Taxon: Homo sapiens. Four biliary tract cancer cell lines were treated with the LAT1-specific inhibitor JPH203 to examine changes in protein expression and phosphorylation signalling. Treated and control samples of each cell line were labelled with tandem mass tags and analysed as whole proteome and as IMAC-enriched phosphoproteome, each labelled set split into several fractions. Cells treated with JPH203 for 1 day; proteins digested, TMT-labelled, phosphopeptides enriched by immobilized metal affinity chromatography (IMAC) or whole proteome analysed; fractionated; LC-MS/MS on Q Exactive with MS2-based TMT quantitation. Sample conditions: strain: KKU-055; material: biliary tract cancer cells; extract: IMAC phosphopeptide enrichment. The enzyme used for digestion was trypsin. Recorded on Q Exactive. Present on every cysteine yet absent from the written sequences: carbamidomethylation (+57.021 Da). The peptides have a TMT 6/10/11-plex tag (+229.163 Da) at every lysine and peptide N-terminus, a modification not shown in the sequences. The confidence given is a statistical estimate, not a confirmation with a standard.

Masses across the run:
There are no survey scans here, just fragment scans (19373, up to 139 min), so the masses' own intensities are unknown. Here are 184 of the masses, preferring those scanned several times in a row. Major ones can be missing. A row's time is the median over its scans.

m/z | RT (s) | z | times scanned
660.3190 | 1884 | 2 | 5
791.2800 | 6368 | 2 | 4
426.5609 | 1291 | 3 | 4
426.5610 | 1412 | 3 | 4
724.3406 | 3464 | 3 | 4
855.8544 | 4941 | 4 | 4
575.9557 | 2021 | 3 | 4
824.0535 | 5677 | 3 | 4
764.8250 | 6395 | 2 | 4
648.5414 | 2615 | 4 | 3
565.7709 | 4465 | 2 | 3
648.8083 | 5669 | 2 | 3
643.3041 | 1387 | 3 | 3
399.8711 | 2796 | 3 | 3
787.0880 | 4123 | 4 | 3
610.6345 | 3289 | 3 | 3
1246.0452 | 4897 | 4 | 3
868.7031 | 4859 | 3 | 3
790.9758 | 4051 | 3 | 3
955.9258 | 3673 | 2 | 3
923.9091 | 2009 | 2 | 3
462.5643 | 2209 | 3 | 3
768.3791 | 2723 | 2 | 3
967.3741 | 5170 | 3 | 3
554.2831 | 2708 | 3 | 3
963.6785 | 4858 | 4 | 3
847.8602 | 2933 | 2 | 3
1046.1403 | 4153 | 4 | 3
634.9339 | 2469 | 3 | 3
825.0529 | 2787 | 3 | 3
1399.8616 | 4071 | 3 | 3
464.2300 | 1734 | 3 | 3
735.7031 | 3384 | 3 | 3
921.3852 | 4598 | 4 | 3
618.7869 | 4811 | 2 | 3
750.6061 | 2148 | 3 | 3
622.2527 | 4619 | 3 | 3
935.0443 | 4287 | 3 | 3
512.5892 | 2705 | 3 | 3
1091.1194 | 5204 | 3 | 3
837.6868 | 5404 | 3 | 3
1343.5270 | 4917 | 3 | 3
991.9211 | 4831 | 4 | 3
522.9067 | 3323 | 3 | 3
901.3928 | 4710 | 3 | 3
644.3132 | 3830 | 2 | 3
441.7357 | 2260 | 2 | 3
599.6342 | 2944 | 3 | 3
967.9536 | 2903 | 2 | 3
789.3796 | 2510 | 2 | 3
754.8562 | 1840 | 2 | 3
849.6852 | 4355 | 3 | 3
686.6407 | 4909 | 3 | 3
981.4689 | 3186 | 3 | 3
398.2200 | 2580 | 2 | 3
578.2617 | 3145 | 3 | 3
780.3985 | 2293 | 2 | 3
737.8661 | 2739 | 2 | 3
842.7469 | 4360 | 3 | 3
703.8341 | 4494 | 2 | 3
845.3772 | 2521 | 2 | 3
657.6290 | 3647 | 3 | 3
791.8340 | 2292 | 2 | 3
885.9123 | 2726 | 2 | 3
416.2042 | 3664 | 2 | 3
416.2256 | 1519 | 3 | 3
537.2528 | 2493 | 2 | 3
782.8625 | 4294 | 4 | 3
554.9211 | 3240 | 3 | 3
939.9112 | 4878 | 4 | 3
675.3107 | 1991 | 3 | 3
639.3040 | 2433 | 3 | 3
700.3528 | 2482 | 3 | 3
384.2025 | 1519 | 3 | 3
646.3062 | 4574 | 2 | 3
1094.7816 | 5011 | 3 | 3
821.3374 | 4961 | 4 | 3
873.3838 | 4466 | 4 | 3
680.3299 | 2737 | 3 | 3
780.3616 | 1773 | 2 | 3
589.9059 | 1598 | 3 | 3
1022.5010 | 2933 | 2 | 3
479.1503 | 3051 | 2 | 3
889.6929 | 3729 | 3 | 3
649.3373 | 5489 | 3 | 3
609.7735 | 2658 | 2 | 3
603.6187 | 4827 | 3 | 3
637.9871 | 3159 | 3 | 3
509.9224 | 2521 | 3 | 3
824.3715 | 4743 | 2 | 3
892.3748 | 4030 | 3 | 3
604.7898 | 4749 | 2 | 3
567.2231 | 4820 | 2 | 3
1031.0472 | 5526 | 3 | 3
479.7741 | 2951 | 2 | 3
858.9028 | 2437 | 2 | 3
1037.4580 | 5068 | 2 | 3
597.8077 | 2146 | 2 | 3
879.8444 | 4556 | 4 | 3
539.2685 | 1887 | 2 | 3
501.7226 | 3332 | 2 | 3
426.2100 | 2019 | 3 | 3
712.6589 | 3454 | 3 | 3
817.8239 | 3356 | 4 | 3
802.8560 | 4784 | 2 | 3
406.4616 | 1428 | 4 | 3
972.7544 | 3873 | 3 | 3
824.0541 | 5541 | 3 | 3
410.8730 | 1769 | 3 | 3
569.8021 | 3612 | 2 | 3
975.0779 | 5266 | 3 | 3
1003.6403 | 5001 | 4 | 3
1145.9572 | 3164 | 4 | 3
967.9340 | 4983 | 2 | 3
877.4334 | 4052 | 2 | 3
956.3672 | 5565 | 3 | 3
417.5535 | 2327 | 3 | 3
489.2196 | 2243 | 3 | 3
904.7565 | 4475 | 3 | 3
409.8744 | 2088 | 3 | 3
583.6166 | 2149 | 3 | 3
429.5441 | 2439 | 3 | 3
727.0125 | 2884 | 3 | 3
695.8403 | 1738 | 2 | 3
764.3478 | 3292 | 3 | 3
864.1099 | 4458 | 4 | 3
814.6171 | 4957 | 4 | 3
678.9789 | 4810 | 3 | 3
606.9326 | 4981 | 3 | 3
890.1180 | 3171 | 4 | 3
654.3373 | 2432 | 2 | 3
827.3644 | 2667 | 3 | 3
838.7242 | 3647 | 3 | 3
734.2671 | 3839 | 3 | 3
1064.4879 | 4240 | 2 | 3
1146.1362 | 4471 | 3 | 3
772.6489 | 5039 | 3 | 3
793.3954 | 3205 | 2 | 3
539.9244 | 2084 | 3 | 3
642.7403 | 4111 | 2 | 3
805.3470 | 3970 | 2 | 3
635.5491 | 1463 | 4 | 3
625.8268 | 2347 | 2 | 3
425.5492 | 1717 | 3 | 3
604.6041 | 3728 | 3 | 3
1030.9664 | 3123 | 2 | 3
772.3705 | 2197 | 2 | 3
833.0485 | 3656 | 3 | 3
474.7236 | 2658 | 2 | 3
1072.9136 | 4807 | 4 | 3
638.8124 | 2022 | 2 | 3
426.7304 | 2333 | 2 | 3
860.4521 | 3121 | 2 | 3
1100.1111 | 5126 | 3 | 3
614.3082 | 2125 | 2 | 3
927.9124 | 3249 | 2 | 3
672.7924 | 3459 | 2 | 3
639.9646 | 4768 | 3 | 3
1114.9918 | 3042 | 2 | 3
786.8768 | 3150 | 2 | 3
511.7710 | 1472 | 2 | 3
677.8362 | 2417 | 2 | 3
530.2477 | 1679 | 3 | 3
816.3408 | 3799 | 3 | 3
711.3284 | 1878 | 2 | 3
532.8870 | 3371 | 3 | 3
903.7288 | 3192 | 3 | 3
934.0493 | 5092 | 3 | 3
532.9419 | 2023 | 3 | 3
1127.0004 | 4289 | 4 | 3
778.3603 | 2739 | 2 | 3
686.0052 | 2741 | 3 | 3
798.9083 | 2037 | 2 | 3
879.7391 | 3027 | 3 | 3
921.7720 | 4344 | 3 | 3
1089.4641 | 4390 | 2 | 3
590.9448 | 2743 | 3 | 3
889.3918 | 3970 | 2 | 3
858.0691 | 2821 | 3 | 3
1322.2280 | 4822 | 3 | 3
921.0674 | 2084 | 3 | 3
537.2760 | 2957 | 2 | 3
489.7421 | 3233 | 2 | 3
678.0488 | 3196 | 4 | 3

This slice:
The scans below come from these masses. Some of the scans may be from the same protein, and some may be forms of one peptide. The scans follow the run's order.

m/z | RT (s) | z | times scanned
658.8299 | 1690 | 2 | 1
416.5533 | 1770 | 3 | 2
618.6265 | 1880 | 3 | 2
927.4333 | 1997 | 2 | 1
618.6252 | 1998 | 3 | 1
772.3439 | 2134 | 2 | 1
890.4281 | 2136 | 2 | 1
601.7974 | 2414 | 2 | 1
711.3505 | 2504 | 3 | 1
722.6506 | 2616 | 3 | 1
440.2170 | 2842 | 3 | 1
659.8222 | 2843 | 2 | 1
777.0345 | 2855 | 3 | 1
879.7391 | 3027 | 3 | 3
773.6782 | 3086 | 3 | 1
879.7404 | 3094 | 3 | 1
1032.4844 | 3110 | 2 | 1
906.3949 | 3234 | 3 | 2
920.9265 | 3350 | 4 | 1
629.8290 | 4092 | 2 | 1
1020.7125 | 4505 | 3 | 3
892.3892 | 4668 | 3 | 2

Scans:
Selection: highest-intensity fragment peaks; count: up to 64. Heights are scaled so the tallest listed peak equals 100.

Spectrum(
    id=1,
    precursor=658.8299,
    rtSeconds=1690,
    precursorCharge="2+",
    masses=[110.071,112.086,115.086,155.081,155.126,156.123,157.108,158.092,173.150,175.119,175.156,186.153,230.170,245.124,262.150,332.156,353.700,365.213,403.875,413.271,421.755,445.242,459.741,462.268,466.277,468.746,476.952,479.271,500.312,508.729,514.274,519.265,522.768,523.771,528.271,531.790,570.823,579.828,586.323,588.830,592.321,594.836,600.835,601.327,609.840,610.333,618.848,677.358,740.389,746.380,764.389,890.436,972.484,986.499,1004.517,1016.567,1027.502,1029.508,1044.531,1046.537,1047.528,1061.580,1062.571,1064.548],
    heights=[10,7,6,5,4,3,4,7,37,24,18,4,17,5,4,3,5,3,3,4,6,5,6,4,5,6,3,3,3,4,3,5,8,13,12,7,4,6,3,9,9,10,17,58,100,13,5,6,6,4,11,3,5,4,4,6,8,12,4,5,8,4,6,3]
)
Peptide: S(ph)RSSQLSSR
Est. probability: 85%
Other contenders: SRS(ph)SQLSSR (15%)
From: Inner centromere protein (INCENP, Q9NQS7)
Fragment matches under the best match:
precursor-H3PO4(2+) 609.840
y1 175.119
whole tag 230.170
y7 764.389
imm R-NH3 112.086
y1-NH3 158.092
y6 677.358
y2-NH3 245.124
y4-NH3 445.242
y7-H2O 746.380
y2 262.150
y4 462.268
y1-H2O 157.108
y3-NH3 332.156
b7-H3PO4(2+) 479.271

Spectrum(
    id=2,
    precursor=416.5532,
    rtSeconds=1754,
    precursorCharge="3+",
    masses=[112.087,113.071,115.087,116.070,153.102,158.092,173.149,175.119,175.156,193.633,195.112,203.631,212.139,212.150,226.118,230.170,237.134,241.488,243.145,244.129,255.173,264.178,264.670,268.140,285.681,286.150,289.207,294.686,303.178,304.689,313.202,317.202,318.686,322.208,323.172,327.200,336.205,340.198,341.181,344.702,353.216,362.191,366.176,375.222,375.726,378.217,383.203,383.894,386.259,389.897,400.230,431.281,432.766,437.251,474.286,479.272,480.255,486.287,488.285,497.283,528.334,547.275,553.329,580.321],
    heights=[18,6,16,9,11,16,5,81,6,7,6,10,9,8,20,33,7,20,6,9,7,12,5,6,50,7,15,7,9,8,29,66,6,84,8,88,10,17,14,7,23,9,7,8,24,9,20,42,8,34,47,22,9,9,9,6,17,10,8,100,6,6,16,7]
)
Peptide: SPRT(ph)PPQR
Est. probability: 99%
From: UBX domain-containing protein 2B (UBXN2B, Q14CS0)
Fragment matches:
y4 497.283
b4-H3PO4(2+) 327.200
y1 175.119
b1 317.202
b3(2+) 285.681
y3 400.230
precursor-H3PO4(3+) 383.894
whole tag 230.170
b5-H3PO4(2+) 375.726
int(PQ) 226.118
y3-NH3 383.203
imm R-NH3 112.087
y4-NH3 480.255
y1-NH3 158.092
b3-NH3 553.329
a1 289.207
y2 303.178
b7-H3PO4(2+) 488.285
int(PPQ) 323.172
a2 386.259
y5-H3PO4 580.321
y2-NH3 286.150
y4-H2O 479.272
int(PP) 195.112

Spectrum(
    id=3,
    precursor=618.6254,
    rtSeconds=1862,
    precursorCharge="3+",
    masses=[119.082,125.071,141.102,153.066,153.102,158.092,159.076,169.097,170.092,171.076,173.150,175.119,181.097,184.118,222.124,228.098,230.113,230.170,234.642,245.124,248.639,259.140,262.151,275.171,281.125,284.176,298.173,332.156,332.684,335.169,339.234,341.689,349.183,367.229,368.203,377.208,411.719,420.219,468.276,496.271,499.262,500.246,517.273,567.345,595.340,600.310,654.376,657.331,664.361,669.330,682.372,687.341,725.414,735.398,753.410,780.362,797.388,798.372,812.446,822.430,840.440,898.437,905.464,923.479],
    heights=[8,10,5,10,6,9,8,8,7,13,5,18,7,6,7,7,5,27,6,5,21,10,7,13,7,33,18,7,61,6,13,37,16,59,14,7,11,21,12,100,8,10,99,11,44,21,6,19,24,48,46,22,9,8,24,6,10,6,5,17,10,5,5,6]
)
Peptide: HEVSASTQST(ph)PASSR
Est. probability: 95%
From: Spectrin beta chain, non-erythrocytic 1 (SPTBN1, Q01082)
Fragment matches:
b2 496.271
y5 517.273
b4-H2O(2+) 332.684
b1 367.229
b4 682.372
b3 595.340
b4(2+) 341.689
whole tag 230.170
b4-H2O 664.361
b5 753.410
y7-H3PO4 687.341
b2(2+) 248.639
y4 420.219
y6-H3PO4 600.310
b3(2+) 298.173
y1 175.119
b6-H2O 822.430
y3 349.183
b5-H2O(2+) 368.203
a1 339.234
a2 468.276
b6-H2O(2+) 411.719
a3 567.345
y5(2+) 259.140
y5-NH3 500.246
b6 840.440
y1-NH3 158.092
a5 725.414
int(SA) 159.076
y5-H2O 499.262
b5-H2O 735.398
int(PA) 169.097
y3-NH3 332.156
y2 262.151
b5(2+) 377.208
b1(2+) 184.118
a4 654.376
b7-H2O 923.479
a6 812.446
y2-NH3 245.124
int(TQ) 230.113
int(PA-CO) 141.102

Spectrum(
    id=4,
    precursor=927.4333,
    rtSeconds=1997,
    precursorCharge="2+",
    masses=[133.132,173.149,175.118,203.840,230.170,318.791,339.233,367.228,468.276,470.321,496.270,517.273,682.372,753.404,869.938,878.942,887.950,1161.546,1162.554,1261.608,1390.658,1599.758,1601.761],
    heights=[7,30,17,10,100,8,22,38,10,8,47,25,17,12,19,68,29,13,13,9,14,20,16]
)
Same neutral mass as scan 3, in a different charge state, but 2 min later. Shared peaks include scan 3's b1, b2, b4, b5, y1 and y5.
Peptide: HEVSASTQST(ph)PASSR
Est. probability: 55%
Other contenders: HEVSAS(ph)TQSTPASSR (15%); HEVSASTQS(ph)TPASSR (15%); HEVSAST(ph)QSTPASSR (10%)
From: Spectrin beta chain, non-erythrocytic 1 (SPTBN1, Q01082)
Fragment matches under the best match:
whole tag 230.170
b2 496.270
b1 367.228
y5 517.273
a1 339.233
b4 682.372
y1 175.118
y12-H3PO4 isotope 1162.554
y12-H3PO4 1161.546
b5 753.404
a2 468.276

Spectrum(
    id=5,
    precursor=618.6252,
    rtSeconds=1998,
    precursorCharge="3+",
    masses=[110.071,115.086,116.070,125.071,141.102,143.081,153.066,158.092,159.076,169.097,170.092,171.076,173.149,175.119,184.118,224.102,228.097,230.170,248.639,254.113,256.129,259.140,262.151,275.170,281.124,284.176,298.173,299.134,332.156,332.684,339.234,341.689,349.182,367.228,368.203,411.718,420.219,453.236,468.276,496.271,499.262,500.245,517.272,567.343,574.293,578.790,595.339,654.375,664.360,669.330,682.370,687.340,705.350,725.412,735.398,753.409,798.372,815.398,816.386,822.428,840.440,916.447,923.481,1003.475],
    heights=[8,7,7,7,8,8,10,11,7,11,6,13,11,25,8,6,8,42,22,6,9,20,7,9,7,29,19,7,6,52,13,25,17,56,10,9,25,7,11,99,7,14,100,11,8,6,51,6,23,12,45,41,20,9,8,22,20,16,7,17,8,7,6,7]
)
Same precursor as scan 3, but 2 min later. Shared peaks include scan 3's b5, b6, y1, y2, y3, y4, y5 and y5(2+).
Peptide: HEVSASTQST(ph)PASSR
Est. probability: 75%
Other contenders: HEVSAST(ph)QSTPASSR (15%)
From: Spectrin beta chain, non-erythrocytic 1 (SPTBN1, Q01082)
Fragment matches under the best match:
y5 517.272
b2 496.271
b1 367.228
b4-H2O(2+) 332.684
b3 595.339
b4 682.370
whole tag 230.170
y7-H3PO4 687.340
b4(2+) 341.689
y4 420.219
y1 175.119
b4-H2O 664.360
b5 753.409
b2(2+) 248.639
y5(2+) 259.140
b3(2+) 298.173
y3 349.182
b6-H2O 822.428
y8-H3PO4 815.398
y5-NH3 500.245
a1 339.234
y1-NH3 158.092
a2 468.276
a3 567.343
int(PA) 169.097
b5-H2O(2+) 368.203
a5 725.412
int(PAS) 256.129
b6-H2O(2+) 411.718
b5-H2O 735.398
imm H 110.071
b6 840.440
int(PA-CO) 141.102
b1(2+) 184.118
y10-H3PO4 1003.475
int(SA) 159.076
y5-H2O 499.262
y2 262.151
y9-H3PO4 916.447
b7-H2O 923.481
y3-NH3 332.156
b9(2+) 578.790
a4 654.375

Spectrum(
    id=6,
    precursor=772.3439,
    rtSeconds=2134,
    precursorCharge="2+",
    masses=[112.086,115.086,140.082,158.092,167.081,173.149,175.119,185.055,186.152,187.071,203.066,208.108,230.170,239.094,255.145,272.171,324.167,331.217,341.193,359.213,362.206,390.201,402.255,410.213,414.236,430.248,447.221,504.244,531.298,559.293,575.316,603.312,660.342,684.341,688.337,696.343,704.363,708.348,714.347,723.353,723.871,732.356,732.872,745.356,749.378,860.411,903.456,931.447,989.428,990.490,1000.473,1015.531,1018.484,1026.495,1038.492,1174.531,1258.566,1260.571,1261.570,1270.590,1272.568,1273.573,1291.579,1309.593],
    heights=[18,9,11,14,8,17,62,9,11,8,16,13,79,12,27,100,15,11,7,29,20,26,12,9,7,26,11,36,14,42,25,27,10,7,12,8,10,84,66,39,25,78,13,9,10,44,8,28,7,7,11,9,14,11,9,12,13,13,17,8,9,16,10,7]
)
Peptide: CGGVEQASSS(ph)PR
Est. probability: 98%
From: Zinc finger MYM-type protein 4 (ZMYM4, Q5VZL5)
Fragment matches:
y2 272.171
whole tag 230.170
b5 732.356
b5-H2O 714.347
y1 175.119
b6 860.411
precursor-H3PO4(2+) 723.353
b3 504.244
b7 931.447
y2-NH3 255.145
b4 603.312
b1 390.201
a4 575.316
a1 362.206
imm R-NH3 112.086
y1-NH3 158.092
b8 1018.484
b10-H3PO4 1174.531
b8-H2O 1000.473
b2 447.221
a5 704.363
a7 903.456
y3-H3PO4 341.193
a8 990.490

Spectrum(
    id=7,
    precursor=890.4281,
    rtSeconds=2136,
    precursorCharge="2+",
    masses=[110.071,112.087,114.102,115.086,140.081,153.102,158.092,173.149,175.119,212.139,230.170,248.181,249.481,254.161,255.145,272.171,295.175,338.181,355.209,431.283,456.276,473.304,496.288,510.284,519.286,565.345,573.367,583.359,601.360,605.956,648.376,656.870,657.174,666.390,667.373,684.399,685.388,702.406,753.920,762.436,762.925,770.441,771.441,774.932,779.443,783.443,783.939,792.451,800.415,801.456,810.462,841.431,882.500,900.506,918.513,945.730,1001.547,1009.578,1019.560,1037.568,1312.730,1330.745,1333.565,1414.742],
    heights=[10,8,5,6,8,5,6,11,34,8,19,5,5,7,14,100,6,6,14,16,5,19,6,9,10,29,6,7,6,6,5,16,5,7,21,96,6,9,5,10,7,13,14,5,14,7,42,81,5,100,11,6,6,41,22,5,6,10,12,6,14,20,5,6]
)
Peptide: SRQT(ph)PTHPLT(ph)PR
Est. probability: 95%
From: Origin recognition complex subunit 1 (ORC1, Q13415)
Fragment matches:
y2 272.171
b4-H3PO4 684.399
y8-H3PO4 900.506
y1 175.119
y5-H3PO4 565.345
whole tag 230.170
b2 473.304
y2-NH3 255.145
y3-H3PO4 355.209
b7-H3PO4 1019.560
imm H 110.071
y6-H3PO4 702.406
b7-H3PO4(2+) 510.284
imm R-NH3 112.087
y2-H2O 254.161
b3-H2O 583.359
b6-H3PO4 882.500
a3 573.367
precursor-H3PO4(2+) 841.431
y1-NH3 158.092
b3 601.360
b2-NH3 456.276

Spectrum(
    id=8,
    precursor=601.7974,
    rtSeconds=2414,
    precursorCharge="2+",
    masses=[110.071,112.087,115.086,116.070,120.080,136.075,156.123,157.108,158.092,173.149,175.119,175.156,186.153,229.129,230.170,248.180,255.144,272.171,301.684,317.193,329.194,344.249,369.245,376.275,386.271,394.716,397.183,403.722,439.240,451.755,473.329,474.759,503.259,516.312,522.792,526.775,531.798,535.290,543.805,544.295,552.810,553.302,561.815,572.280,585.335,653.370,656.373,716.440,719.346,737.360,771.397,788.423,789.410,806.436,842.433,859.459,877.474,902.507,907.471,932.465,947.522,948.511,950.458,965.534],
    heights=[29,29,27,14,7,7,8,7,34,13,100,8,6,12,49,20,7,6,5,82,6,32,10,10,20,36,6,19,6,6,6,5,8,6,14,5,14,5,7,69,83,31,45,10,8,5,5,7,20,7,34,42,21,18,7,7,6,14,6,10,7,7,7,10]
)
Peptide: RFS(ph)ADAAR
Est. probability: 99%
From: Probable ATP-dependent RNA helicase DDX52 (DDX52, Q9Y2R4)
Fragment matches:
y1 175.119
precursor-H3PO4(2+) 552.810
y3 317.193
whole tag 230.170
b5-H3PO4 788.423
b5-H3PO4(2+) 394.716
y1-NH3 158.092
imm R-NH3 112.087
y7-H3PO4 719.346
b1 386.271
y2-NH3 229.129
y6-H3PO4 572.280
y5 503.259
imm F 120.080
y1-H2O 157.108
b6-H3PO4 859.459
b2-NH3 516.312

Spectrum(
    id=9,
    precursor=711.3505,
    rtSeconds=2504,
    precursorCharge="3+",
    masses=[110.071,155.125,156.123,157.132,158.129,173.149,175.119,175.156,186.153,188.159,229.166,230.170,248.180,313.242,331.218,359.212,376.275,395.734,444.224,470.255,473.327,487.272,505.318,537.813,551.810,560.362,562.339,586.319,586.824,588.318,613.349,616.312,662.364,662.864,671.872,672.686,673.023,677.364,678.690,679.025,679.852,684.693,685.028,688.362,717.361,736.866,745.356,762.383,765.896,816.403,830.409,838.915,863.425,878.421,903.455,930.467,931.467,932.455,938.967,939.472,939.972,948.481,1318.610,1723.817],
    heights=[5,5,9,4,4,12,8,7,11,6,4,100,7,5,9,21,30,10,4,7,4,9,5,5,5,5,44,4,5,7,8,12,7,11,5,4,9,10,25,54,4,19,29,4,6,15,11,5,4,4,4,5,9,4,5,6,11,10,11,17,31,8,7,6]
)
Peptide: EQEEKS(ph)GEDGEK
Est. probability: 99%
From: Matrin-3 (MATR3, P43243)
Fragment matches:
whole tag 230.170
precursor-H3PO4(3+) isotope 679.025
y3 562.339
y1 376.275
precursor-H3PO4(3+) 678.690
b1 359.212
b9-H3PO4(2+) 736.866
b3 616.312
b4 745.356
y7-H3PO4 932.455
y4 677.364
b2 487.272
y6 863.425
a1 331.218
a3 588.318
a4 717.361
y2 505.318
b6-H3PO4(2+) isotope 586.824
b5(2+) 551.810
b6-H3PO4(2+) 586.319

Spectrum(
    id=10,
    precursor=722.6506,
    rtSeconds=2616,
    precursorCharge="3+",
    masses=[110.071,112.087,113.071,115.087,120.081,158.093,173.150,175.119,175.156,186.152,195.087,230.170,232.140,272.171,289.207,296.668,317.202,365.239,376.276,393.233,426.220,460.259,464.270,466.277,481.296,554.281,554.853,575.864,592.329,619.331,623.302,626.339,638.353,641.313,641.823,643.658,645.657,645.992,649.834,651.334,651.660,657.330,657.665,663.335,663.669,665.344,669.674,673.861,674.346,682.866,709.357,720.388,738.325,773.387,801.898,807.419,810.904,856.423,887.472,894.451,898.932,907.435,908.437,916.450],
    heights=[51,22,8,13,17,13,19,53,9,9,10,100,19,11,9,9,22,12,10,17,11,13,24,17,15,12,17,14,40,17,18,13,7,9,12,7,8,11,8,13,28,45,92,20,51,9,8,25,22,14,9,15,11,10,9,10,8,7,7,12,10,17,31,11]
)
Peptide: SFQQSSLS(ph)RDS(ph)QGHGR
Est. probability: 90%
Other contenders: SFQQSS(ph)LSRDS(ph)QGHGR (10%)
From: Matrin-3 (MATR3, P43243)
Fragment matches under the best match:
whole tag 230.170
y1 175.119
imm H 110.071
b3 592.329
b2 464.270
b1 317.202
b10-H3PO4(2+) 674.346
imm R-NH3 112.087
y2 232.140
y6-H3PO4 623.302
imm F 120.081
b4 720.388
y1-NH3 158.093
b6 894.451
y5 554.281
y7-H3PO4 738.325
y4 426.220
b5 807.419
a1 289.207

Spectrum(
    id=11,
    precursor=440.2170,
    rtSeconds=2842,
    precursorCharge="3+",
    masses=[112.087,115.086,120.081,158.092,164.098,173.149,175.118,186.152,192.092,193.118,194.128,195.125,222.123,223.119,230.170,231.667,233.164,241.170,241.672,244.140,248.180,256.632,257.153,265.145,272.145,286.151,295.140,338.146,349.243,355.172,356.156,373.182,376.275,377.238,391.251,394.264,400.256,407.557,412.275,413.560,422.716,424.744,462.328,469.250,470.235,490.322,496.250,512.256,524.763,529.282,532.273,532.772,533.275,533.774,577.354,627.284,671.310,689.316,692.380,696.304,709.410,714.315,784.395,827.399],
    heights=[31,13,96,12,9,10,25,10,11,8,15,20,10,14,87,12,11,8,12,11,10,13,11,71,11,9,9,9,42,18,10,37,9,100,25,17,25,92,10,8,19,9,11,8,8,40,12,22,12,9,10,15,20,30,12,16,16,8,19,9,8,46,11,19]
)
Peptide: FISDRES(ph)R
Est. probability: 99%
From: Sodium-coupled neutral amino acid symporter 1 (SLC38A1, Q9H2H9)
Fragment matches:
b1 377.238
imm F 120.081
precursor-H3PO4(3+) 407.557
whole tag 230.170
y4-H3PO4(2+) 265.145
a1 349.243
b2 490.322
y3-H3PO4 373.182
imm R-NH3 112.087
y1 175.118
b4 692.380
y7-H3PO4(2+) 422.716
y1-NH3 158.092
b3 577.354
a2 462.328
y2-H3PO4 244.140
int(RE) 286.151
y4-H3PO4 529.282
b5(2+) 424.744

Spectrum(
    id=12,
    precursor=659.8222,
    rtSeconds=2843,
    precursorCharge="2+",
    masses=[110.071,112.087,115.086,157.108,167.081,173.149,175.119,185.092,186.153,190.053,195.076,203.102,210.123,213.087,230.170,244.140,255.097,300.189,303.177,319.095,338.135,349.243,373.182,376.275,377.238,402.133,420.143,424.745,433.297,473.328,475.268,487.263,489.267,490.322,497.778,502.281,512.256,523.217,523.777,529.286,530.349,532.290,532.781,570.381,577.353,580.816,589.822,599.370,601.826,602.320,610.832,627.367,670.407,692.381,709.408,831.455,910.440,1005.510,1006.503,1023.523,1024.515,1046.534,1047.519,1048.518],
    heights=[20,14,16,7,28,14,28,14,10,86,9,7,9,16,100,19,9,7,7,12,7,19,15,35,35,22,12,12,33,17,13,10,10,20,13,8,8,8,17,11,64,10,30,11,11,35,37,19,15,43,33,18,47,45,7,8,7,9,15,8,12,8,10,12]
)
The same neutral mass as scan 11, at another charge and at about the same time. Shared peaks include that scan's b1, b2, b3, b4, b5(2+) and y1.
Peptide: FISDRES(ph)R
Est. probability: 99%
From: Sodium-coupled neutral amino acid symporter 1 (SLC38A1, Q9H2H9)
Fragment matches:
whole tag 230.170
b4 692.381
b1 377.238
precursor-H3PO4(2+) 610.832
y1 175.119
b2 490.322
y2-H3PO4 244.140
a1 349.243
b7-H3PO4(2+) 523.777
y3-H3PO4 373.182
imm R-NH3 112.087
b5(2+) 424.745
y4-H3PO4 529.286
b3 577.353
b6(2+) 489.267
b5-NH3 831.455
y1-H2O 157.108

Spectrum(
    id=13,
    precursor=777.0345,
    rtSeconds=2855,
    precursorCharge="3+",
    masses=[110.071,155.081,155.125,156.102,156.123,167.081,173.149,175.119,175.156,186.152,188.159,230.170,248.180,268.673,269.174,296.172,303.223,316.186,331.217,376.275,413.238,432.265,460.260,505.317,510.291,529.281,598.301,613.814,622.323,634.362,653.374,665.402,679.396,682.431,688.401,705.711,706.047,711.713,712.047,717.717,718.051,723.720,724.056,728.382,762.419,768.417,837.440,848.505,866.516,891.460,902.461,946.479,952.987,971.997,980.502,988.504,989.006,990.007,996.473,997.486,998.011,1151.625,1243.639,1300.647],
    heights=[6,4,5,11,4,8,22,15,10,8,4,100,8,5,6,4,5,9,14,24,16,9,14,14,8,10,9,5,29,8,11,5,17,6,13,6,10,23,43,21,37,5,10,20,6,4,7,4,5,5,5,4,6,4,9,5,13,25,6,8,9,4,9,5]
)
Peptide: TES(ph)S(ph)TEGKEQEEK
Est. probability: 80%
Other contenders: TES(ph)ST(ph)EGKEQEEK (10%); TESS(ph)T(ph)EGKEQEEK (5%)
From: Matrin-3 (MATR3, P43243)
Fragment matches under the best match:
whole tag 230.170
y1 376.275
y2 505.317
b2 460.260
b1 331.217
y7(2+) 653.374
b3-H3PO4 529.281
a2 432.265
y3 634.362
y4 762.419
a1 303.223
y5 891.460
y9(2+) 768.417

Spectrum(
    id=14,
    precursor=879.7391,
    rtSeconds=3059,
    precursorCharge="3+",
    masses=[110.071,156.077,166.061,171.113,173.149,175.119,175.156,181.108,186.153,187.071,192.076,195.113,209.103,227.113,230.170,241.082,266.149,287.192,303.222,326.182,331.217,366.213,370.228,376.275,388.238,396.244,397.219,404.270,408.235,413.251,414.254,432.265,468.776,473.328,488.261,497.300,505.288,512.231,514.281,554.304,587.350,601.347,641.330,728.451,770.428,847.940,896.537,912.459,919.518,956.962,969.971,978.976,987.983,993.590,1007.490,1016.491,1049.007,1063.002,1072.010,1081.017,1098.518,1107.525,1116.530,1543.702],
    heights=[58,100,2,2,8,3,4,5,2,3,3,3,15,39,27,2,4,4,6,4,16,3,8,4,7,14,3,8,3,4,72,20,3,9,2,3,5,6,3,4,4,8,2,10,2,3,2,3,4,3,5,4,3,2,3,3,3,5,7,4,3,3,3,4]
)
Peptide: TTPPPGRPPAPSS(ph)EEEDGEAVAH
Est. probability: 50%
Other contenders: TTPPPGRPPAPS(ph)SEEEDGEAVAH (40%)
From: Protein LRATD2 (LRATD2, Q96KN1)
Fragment matches under the best match:
y1 156.077
b2-H2O 414.254
imm H 110.071
y2 227.113
whole tag 230.170
b2 432.265
b1 331.217
y2-H2O 209.103
a2 404.270
b10(2+) 601.347
b19-H3PO4(2+) 1072.010
a1 303.222
int(PPPGR) 505.288
b17-H3PO4(2+) 978.976
y3 326.182
int(PPA) 266.149
b7-NH3 919.518
int(GE) 187.071
int(PP) 195.113
y4 397.219
b7(2+) 468.776
b20-H3PO4(2+) 1107.525
b18-H3PO4(2+) 1007.490
int(PPGR) 408.235
int(AV) 171.113

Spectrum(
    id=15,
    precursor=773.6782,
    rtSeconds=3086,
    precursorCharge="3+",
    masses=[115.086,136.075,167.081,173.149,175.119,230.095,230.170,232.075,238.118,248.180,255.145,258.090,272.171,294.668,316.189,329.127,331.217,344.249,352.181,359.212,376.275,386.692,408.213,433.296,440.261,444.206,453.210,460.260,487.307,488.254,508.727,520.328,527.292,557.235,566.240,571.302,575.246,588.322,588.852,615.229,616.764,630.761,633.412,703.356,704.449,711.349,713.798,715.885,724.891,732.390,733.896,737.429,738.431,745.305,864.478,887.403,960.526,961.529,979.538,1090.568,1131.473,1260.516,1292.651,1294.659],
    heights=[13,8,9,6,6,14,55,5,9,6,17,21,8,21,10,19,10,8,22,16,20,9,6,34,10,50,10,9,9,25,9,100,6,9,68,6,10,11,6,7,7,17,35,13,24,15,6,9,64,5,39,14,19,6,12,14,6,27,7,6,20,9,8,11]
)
Peptide: RSDDS(ph)DEDEPCAISGK
Est. probability: 99%
From: Isoform 6 of Rho GTPase-activating protein 7 (DLC1, Q96QB1-6) (or a close relative)
Fragment matches:
y3 520.328
b8-H3PO4(2+) 566.240
whole tag 230.170
b6-H3PO4(2+) 444.206
y4 633.412
y2 433.296
y7 961.529
y5 704.449
b4(2+) 352.181
int(PC) 258.090
b3(2+) 294.668
b8-H3PO4 1131.473
y1 376.275
int(PCA) 329.127
b9-H3PO4(2+) 630.761
int(PC-CO) 230.095
b6-H3PO4 887.403
b4 703.356
y6 864.478
b7-H3PO4(2+) 508.727
b5-H3PO4(2+) 386.692
b9-H3PO4 1260.516
b8(2+) 615.229
y8 1090.568
b3-NH3 571.302
int(CA) 232.075

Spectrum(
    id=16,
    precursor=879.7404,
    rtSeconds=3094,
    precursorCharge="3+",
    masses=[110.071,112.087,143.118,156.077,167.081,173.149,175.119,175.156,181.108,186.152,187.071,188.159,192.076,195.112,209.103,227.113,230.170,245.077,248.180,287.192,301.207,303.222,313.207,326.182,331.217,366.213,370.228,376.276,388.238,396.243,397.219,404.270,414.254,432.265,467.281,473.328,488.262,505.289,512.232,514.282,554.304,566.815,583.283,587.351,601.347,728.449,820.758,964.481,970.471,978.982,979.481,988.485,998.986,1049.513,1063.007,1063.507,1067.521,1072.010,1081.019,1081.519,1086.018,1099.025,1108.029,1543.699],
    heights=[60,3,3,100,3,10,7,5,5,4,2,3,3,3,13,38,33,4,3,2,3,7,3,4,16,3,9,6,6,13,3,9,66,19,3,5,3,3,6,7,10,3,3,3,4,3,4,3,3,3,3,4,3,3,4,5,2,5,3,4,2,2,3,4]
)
Peptide: TTPPPGRPPAPSS(ph)EEEDGEAVAH
Est. probability: 50%
Other contenders: TTPPPGRPPAPS(ph)SEEEDGEAVAH (40%)
From: Protein LRATD2 (LRATD2, Q96KN1)
Fragment matches under the best match:
y1 156.077
b2-H2O 414.254
imm H 110.071
y2 227.113
whole tag 230.170
b2 432.265
b1 331.217
y2-H2O 209.103
a2 404.270
a1 303.222
b19-H3PO4(2+) 1072.010
b10(2+) 601.347
y3 326.182
int(ED) 245.077
b17-H3PO4(2+) isotope 979.481
int(PPPGR) 505.289
y4 397.219
int(PP) 195.112
imm R-NH3 112.087
b17-H3PO4(2+) 978.982
y6 583.283
int(GE) 187.071

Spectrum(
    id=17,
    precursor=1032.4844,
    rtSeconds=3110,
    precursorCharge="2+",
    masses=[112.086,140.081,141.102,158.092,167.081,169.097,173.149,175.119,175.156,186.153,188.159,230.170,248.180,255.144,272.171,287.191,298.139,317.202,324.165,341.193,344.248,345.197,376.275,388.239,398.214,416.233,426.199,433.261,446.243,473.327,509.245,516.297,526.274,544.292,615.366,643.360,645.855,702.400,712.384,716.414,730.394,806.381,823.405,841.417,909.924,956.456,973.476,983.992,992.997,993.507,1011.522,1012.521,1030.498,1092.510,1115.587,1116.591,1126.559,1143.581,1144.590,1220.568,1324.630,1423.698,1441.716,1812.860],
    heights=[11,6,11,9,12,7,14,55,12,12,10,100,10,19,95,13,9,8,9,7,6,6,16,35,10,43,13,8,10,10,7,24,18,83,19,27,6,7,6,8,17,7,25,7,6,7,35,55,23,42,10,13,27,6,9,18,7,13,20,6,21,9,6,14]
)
Peptide: GEQVSQNGLPAEQGS(ph)PR with an M+1 precursor
Est. probability: 90%
From: Spectrin beta chain, non-erythrocytic 1 (SPTBN1, Q01082)
Fragment matches:
whole tag 230.170
y2 272.171
b3 544.292
y1 175.119
b2 416.233
y10-H3PO4 993.507
a2 388.239
b4 643.360
y8-H3PO4 823.405
a3 516.297
y2-NH3 255.144
a4 615.366
b5 730.394
b1 287.191
int(PAEQ) 426.199
imm R-NH3 112.086
int(PA-CO) 141.102
y4-H3PO4 398.214
y1-NH3 158.092
int(PAE) 298.139
a5 702.400
int(PA) 169.097
b6-NH3 841.417
y3-H3PO4 341.193
b5-H2O 712.384

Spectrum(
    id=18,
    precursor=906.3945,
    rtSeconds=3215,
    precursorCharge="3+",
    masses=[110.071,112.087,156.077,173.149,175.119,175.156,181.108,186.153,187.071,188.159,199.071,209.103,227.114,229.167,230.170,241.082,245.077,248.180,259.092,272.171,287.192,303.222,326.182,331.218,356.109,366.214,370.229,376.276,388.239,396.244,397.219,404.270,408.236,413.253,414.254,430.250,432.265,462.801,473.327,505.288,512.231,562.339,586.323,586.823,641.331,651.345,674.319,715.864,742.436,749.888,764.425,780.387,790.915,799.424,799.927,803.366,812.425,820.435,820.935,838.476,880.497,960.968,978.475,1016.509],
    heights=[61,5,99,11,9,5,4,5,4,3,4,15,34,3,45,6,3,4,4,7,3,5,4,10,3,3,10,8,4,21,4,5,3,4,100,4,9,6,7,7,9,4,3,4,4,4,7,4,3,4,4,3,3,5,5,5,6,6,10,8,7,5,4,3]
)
Peptide: TT(ph)PPPGRPPAPSS(ph)EEEDGEAVAH
Est. probability: 50%
Other contenders: TT(ph)PPPGRPPAPS(ph)SEEEDGEAVAH (40%)
From: Protein LRATD2 (LRATD2, Q96KN1)
Fragment matches under the best match:
b2-H3PO4 414.254
y1 156.077
imm H 110.071
whole tag 230.170
y2 227.114
y2-H2O 209.103
b1 331.218
b2 512.231
int(PPPGR) 505.288
int(EE-H2O) 241.082
a1 303.222
imm R-NH3 112.087
int(EE) 259.092
int(GE) 187.071
b10(2+) 641.331
y3 326.182
y4 397.219
int(ED) 245.077
int(PPGR) 408.236
b7 1016.509

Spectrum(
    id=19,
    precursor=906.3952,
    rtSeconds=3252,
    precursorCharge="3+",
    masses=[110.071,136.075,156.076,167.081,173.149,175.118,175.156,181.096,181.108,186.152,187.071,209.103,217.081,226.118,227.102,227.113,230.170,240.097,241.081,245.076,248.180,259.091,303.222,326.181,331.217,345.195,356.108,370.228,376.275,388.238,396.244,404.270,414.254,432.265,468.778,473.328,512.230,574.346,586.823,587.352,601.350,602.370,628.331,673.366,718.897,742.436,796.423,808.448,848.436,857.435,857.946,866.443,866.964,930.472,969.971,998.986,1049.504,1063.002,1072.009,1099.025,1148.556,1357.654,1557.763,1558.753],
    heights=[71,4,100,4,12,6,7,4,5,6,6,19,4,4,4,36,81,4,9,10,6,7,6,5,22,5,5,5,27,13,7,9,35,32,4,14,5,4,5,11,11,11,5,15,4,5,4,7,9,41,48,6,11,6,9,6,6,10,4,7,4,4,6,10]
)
Peptide: TTPPPGRPPAPS(ph)S(ph)EEEDGEAVAH
Est. probability: 85%
From: Protein LRATD2 (LRATD2, Q96KN1)
Fragment matches:
y1 156.076
whole tag 230.170
imm H 110.071
y2 227.113
b2-H2O 414.254
b2 432.265
b1 331.217
y2-H2O 209.103
b10(2+) 601.350
a2 404.270
a1 303.222
y3 326.181
b7(2+) 468.778

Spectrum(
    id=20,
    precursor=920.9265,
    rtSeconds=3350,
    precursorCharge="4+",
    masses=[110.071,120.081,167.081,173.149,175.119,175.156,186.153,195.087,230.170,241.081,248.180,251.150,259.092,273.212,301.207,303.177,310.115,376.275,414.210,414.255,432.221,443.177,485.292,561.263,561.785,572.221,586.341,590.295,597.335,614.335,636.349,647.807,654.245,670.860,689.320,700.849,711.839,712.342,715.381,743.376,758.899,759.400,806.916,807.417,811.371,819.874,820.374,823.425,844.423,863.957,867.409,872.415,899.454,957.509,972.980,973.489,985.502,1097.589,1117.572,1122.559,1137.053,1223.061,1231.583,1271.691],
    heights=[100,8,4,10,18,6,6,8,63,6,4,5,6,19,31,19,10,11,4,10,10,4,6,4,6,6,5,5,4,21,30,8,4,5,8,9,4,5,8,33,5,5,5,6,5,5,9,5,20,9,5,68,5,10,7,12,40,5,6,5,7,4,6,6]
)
Peptide: APSEEELHGDQTDFGQGSQS(ph)PQKQEEQR
Est. probability: 95%
From: Protein phosphatase Slingshot homolog 3 (SSH3, Q8TE77)
Fragment matches:
imm H 110.071
b6 872.415
whole tag 230.170
b7 985.502
b5 743.376
b1 301.207
y8(2+) 636.349
b4 614.335
a6 844.423
y2 303.177
a1 273.212
y1 175.119
y15-H3PO4(2+) isotope 973.489
a7 957.509
int(HGD) 310.115
y3 432.221
b13(2+) isotope 820.374
b10(2+) 647.807
a5 715.381
y5 689.320
int(HG) 195.087
imm F 120.081
y15-H3PO4(2+) 972.980
int(PSEEE) 572.221
y8 1271.691
b8(2+) 561.785
int(EE-H2O) 241.081
b3 485.292
int(EE) 259.092
y12-H3PO4(2+) isotope 807.417
a4 586.341
y12-H3PO4(2+) 806.916
b9(2+) 590.295
b13(2+) 819.874
y14-H3PO4(2+) 899.454
int(LH) 251.150
b11(2+) isotope 712.342
b8 1122.559
y9-H3PO4(2+) 670.860
int(PSEE) 443.177
b11(2+) 711.839
y4 561.263
y3-H2O 414.210

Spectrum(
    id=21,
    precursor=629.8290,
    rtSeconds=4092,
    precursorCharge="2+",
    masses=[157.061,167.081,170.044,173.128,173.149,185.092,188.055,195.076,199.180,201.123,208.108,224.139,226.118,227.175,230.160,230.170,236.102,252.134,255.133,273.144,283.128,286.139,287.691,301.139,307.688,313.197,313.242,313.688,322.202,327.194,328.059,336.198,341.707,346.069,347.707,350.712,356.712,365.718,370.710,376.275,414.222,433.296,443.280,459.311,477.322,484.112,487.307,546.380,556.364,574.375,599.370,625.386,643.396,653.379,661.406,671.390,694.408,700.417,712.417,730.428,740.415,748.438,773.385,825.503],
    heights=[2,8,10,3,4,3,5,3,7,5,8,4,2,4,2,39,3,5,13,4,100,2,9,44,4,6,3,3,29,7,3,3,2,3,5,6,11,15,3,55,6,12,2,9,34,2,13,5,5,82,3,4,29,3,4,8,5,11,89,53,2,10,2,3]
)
Peptide: unassigned

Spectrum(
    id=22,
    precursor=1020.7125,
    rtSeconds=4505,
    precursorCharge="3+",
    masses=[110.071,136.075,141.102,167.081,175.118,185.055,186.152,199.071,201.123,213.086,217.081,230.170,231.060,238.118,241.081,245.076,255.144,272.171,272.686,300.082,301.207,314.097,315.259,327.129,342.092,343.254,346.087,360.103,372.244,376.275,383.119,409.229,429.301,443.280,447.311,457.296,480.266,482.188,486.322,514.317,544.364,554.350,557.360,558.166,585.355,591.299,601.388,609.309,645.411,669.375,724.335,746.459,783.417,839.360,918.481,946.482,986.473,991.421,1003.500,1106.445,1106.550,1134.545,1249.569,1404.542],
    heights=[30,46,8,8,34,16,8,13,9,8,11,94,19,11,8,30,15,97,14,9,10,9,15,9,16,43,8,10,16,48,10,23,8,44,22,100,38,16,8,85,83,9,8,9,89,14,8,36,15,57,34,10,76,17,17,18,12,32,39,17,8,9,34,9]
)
Peptide: INPDNYGMDLNS(ph)DDS(ph)T(ph)DDEAHPR
Est. probability: 90%
From: Inner centromere protein (INCENP, Q9NQS7)
Fragment matches:
b2 457.296
y2 272.171
whole tag 230.170
b5 783.417
b4 669.375
imm Y 136.075
b1 343.254
b7 1003.500
y4 480.266
y5 609.309
y1 175.118
y6 724.335
b9 1249.569
int(DE) 245.076
imm H 110.071
y3 409.229
int(DD) 231.060
b6 946.482
a6 918.481
y7 839.360
int(DDE-H2O) 342.092
a1 315.259
y2-NH3 255.144
y5-H2O 591.299
b7-NH3 986.473
int(DE-CO) 217.081
int(DDE) 360.103
b8 1134.545
int(NPD) 327.129
b3 554.350
a8 1106.550
int(PD) 213.086
a2 429.301

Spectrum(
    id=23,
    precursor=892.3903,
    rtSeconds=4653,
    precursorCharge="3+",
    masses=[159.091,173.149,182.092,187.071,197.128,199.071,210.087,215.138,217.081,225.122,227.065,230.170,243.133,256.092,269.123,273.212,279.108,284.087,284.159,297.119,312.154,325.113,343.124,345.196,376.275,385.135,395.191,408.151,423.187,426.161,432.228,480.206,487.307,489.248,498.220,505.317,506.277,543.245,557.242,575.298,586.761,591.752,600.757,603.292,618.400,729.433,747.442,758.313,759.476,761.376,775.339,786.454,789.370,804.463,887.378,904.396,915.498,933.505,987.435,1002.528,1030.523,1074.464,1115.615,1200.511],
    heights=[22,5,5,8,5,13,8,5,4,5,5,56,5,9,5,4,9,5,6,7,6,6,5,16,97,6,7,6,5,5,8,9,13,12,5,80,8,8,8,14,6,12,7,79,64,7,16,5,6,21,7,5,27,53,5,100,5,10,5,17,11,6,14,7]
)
Peptide: unidentified

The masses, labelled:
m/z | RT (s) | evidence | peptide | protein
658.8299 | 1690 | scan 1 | S(ph)RSSQLSSR (site uncertain) | INCENP
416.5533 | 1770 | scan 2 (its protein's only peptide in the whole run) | SPRT(ph)PPQR | UBXN2B (rests on one peptide)
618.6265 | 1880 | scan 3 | HEVSASTQST(ph)PASSR | SPTBN1
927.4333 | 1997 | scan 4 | HEVSASTQST(ph)PASSR (site uncertain) | SPTBN1
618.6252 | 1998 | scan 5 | HEVSASTQST(ph)PASSR (site uncertain) | SPTBN1
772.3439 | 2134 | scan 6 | CGGVEQASSS(ph)PR | ZMYM4
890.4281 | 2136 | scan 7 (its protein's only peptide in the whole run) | SRQT(ph)PTHPLT(ph)PR | ORC1 (rests on one peptide)
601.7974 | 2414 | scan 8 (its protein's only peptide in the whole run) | RFS(ph)ADAAR | DDX52 (rests on one peptide)
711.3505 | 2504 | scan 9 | EQEEKS(ph)GEDGEK | MATR3
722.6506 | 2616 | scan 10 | SFQQSSLS(ph)RDS(ph)QGHGR (site uncertain) | MATR3
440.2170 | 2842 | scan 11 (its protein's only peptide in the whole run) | FISDRES(ph)R | SLC38A1 (rests on one peptide)
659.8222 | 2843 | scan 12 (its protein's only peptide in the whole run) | FISDRES(ph)R | SLC38A1 (rests on one peptide)
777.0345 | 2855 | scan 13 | TES(ph)S(ph)TEGKEQEEK (site uncertain) | MATR3
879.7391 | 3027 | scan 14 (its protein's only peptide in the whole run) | TTPPPGRPPAPSS(ph)EEEDGEAVAH (site uncertain) | LRATD2 (rests on one peptide)
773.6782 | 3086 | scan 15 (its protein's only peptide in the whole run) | RSDDS(ph)DEDEPCAISGK | DLC1 (or a close relative) (rests on one peptide)
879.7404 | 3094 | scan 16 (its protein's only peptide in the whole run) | TTPPPGRPPAPSS(ph)EEEDGEAVAH (site uncertain) | LRATD2 (rests on one peptide)
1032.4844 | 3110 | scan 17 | GEQVSQNGLPAEQGS(ph)PR with an M+1 precursor | SPTBN1
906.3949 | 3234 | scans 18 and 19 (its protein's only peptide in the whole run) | TTPPPGRPPAPS(ph)S(ph)EEEDGEAVAH | LRATD2 (rests on one peptide)
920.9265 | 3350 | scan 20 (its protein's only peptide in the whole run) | APSEEELHGDQTDFGQGSQS(ph)PQKQEEQR | SSH3 (rests on one peptide)
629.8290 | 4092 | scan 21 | unknown | -
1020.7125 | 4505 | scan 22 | INPDNYGMDLNS(ph)DDS(ph)T(ph)DDEAHPR | INCENP
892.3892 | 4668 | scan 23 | unknown | -

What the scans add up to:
- Scans 1 and 22: 2 peptides of Inner centromere protein (INCENP, Q9NQS7). These scans cover residues 91-99 and 817-839 of its 918 residues.
- Scans 3, 4, 5 and 17: 2 peptides of Spectrin beta chain, non-erythrocytic 1 (SPTBN1, Q01082). These scans cover residues 2124-2140 and 2311-2325 of its 2364 residues.
- Scans 9, 10 and 13: 3 peptides of Matrin-3 (MATR3, P43243). These scans cover residues 4-19 and 618-637 of its 847 residues.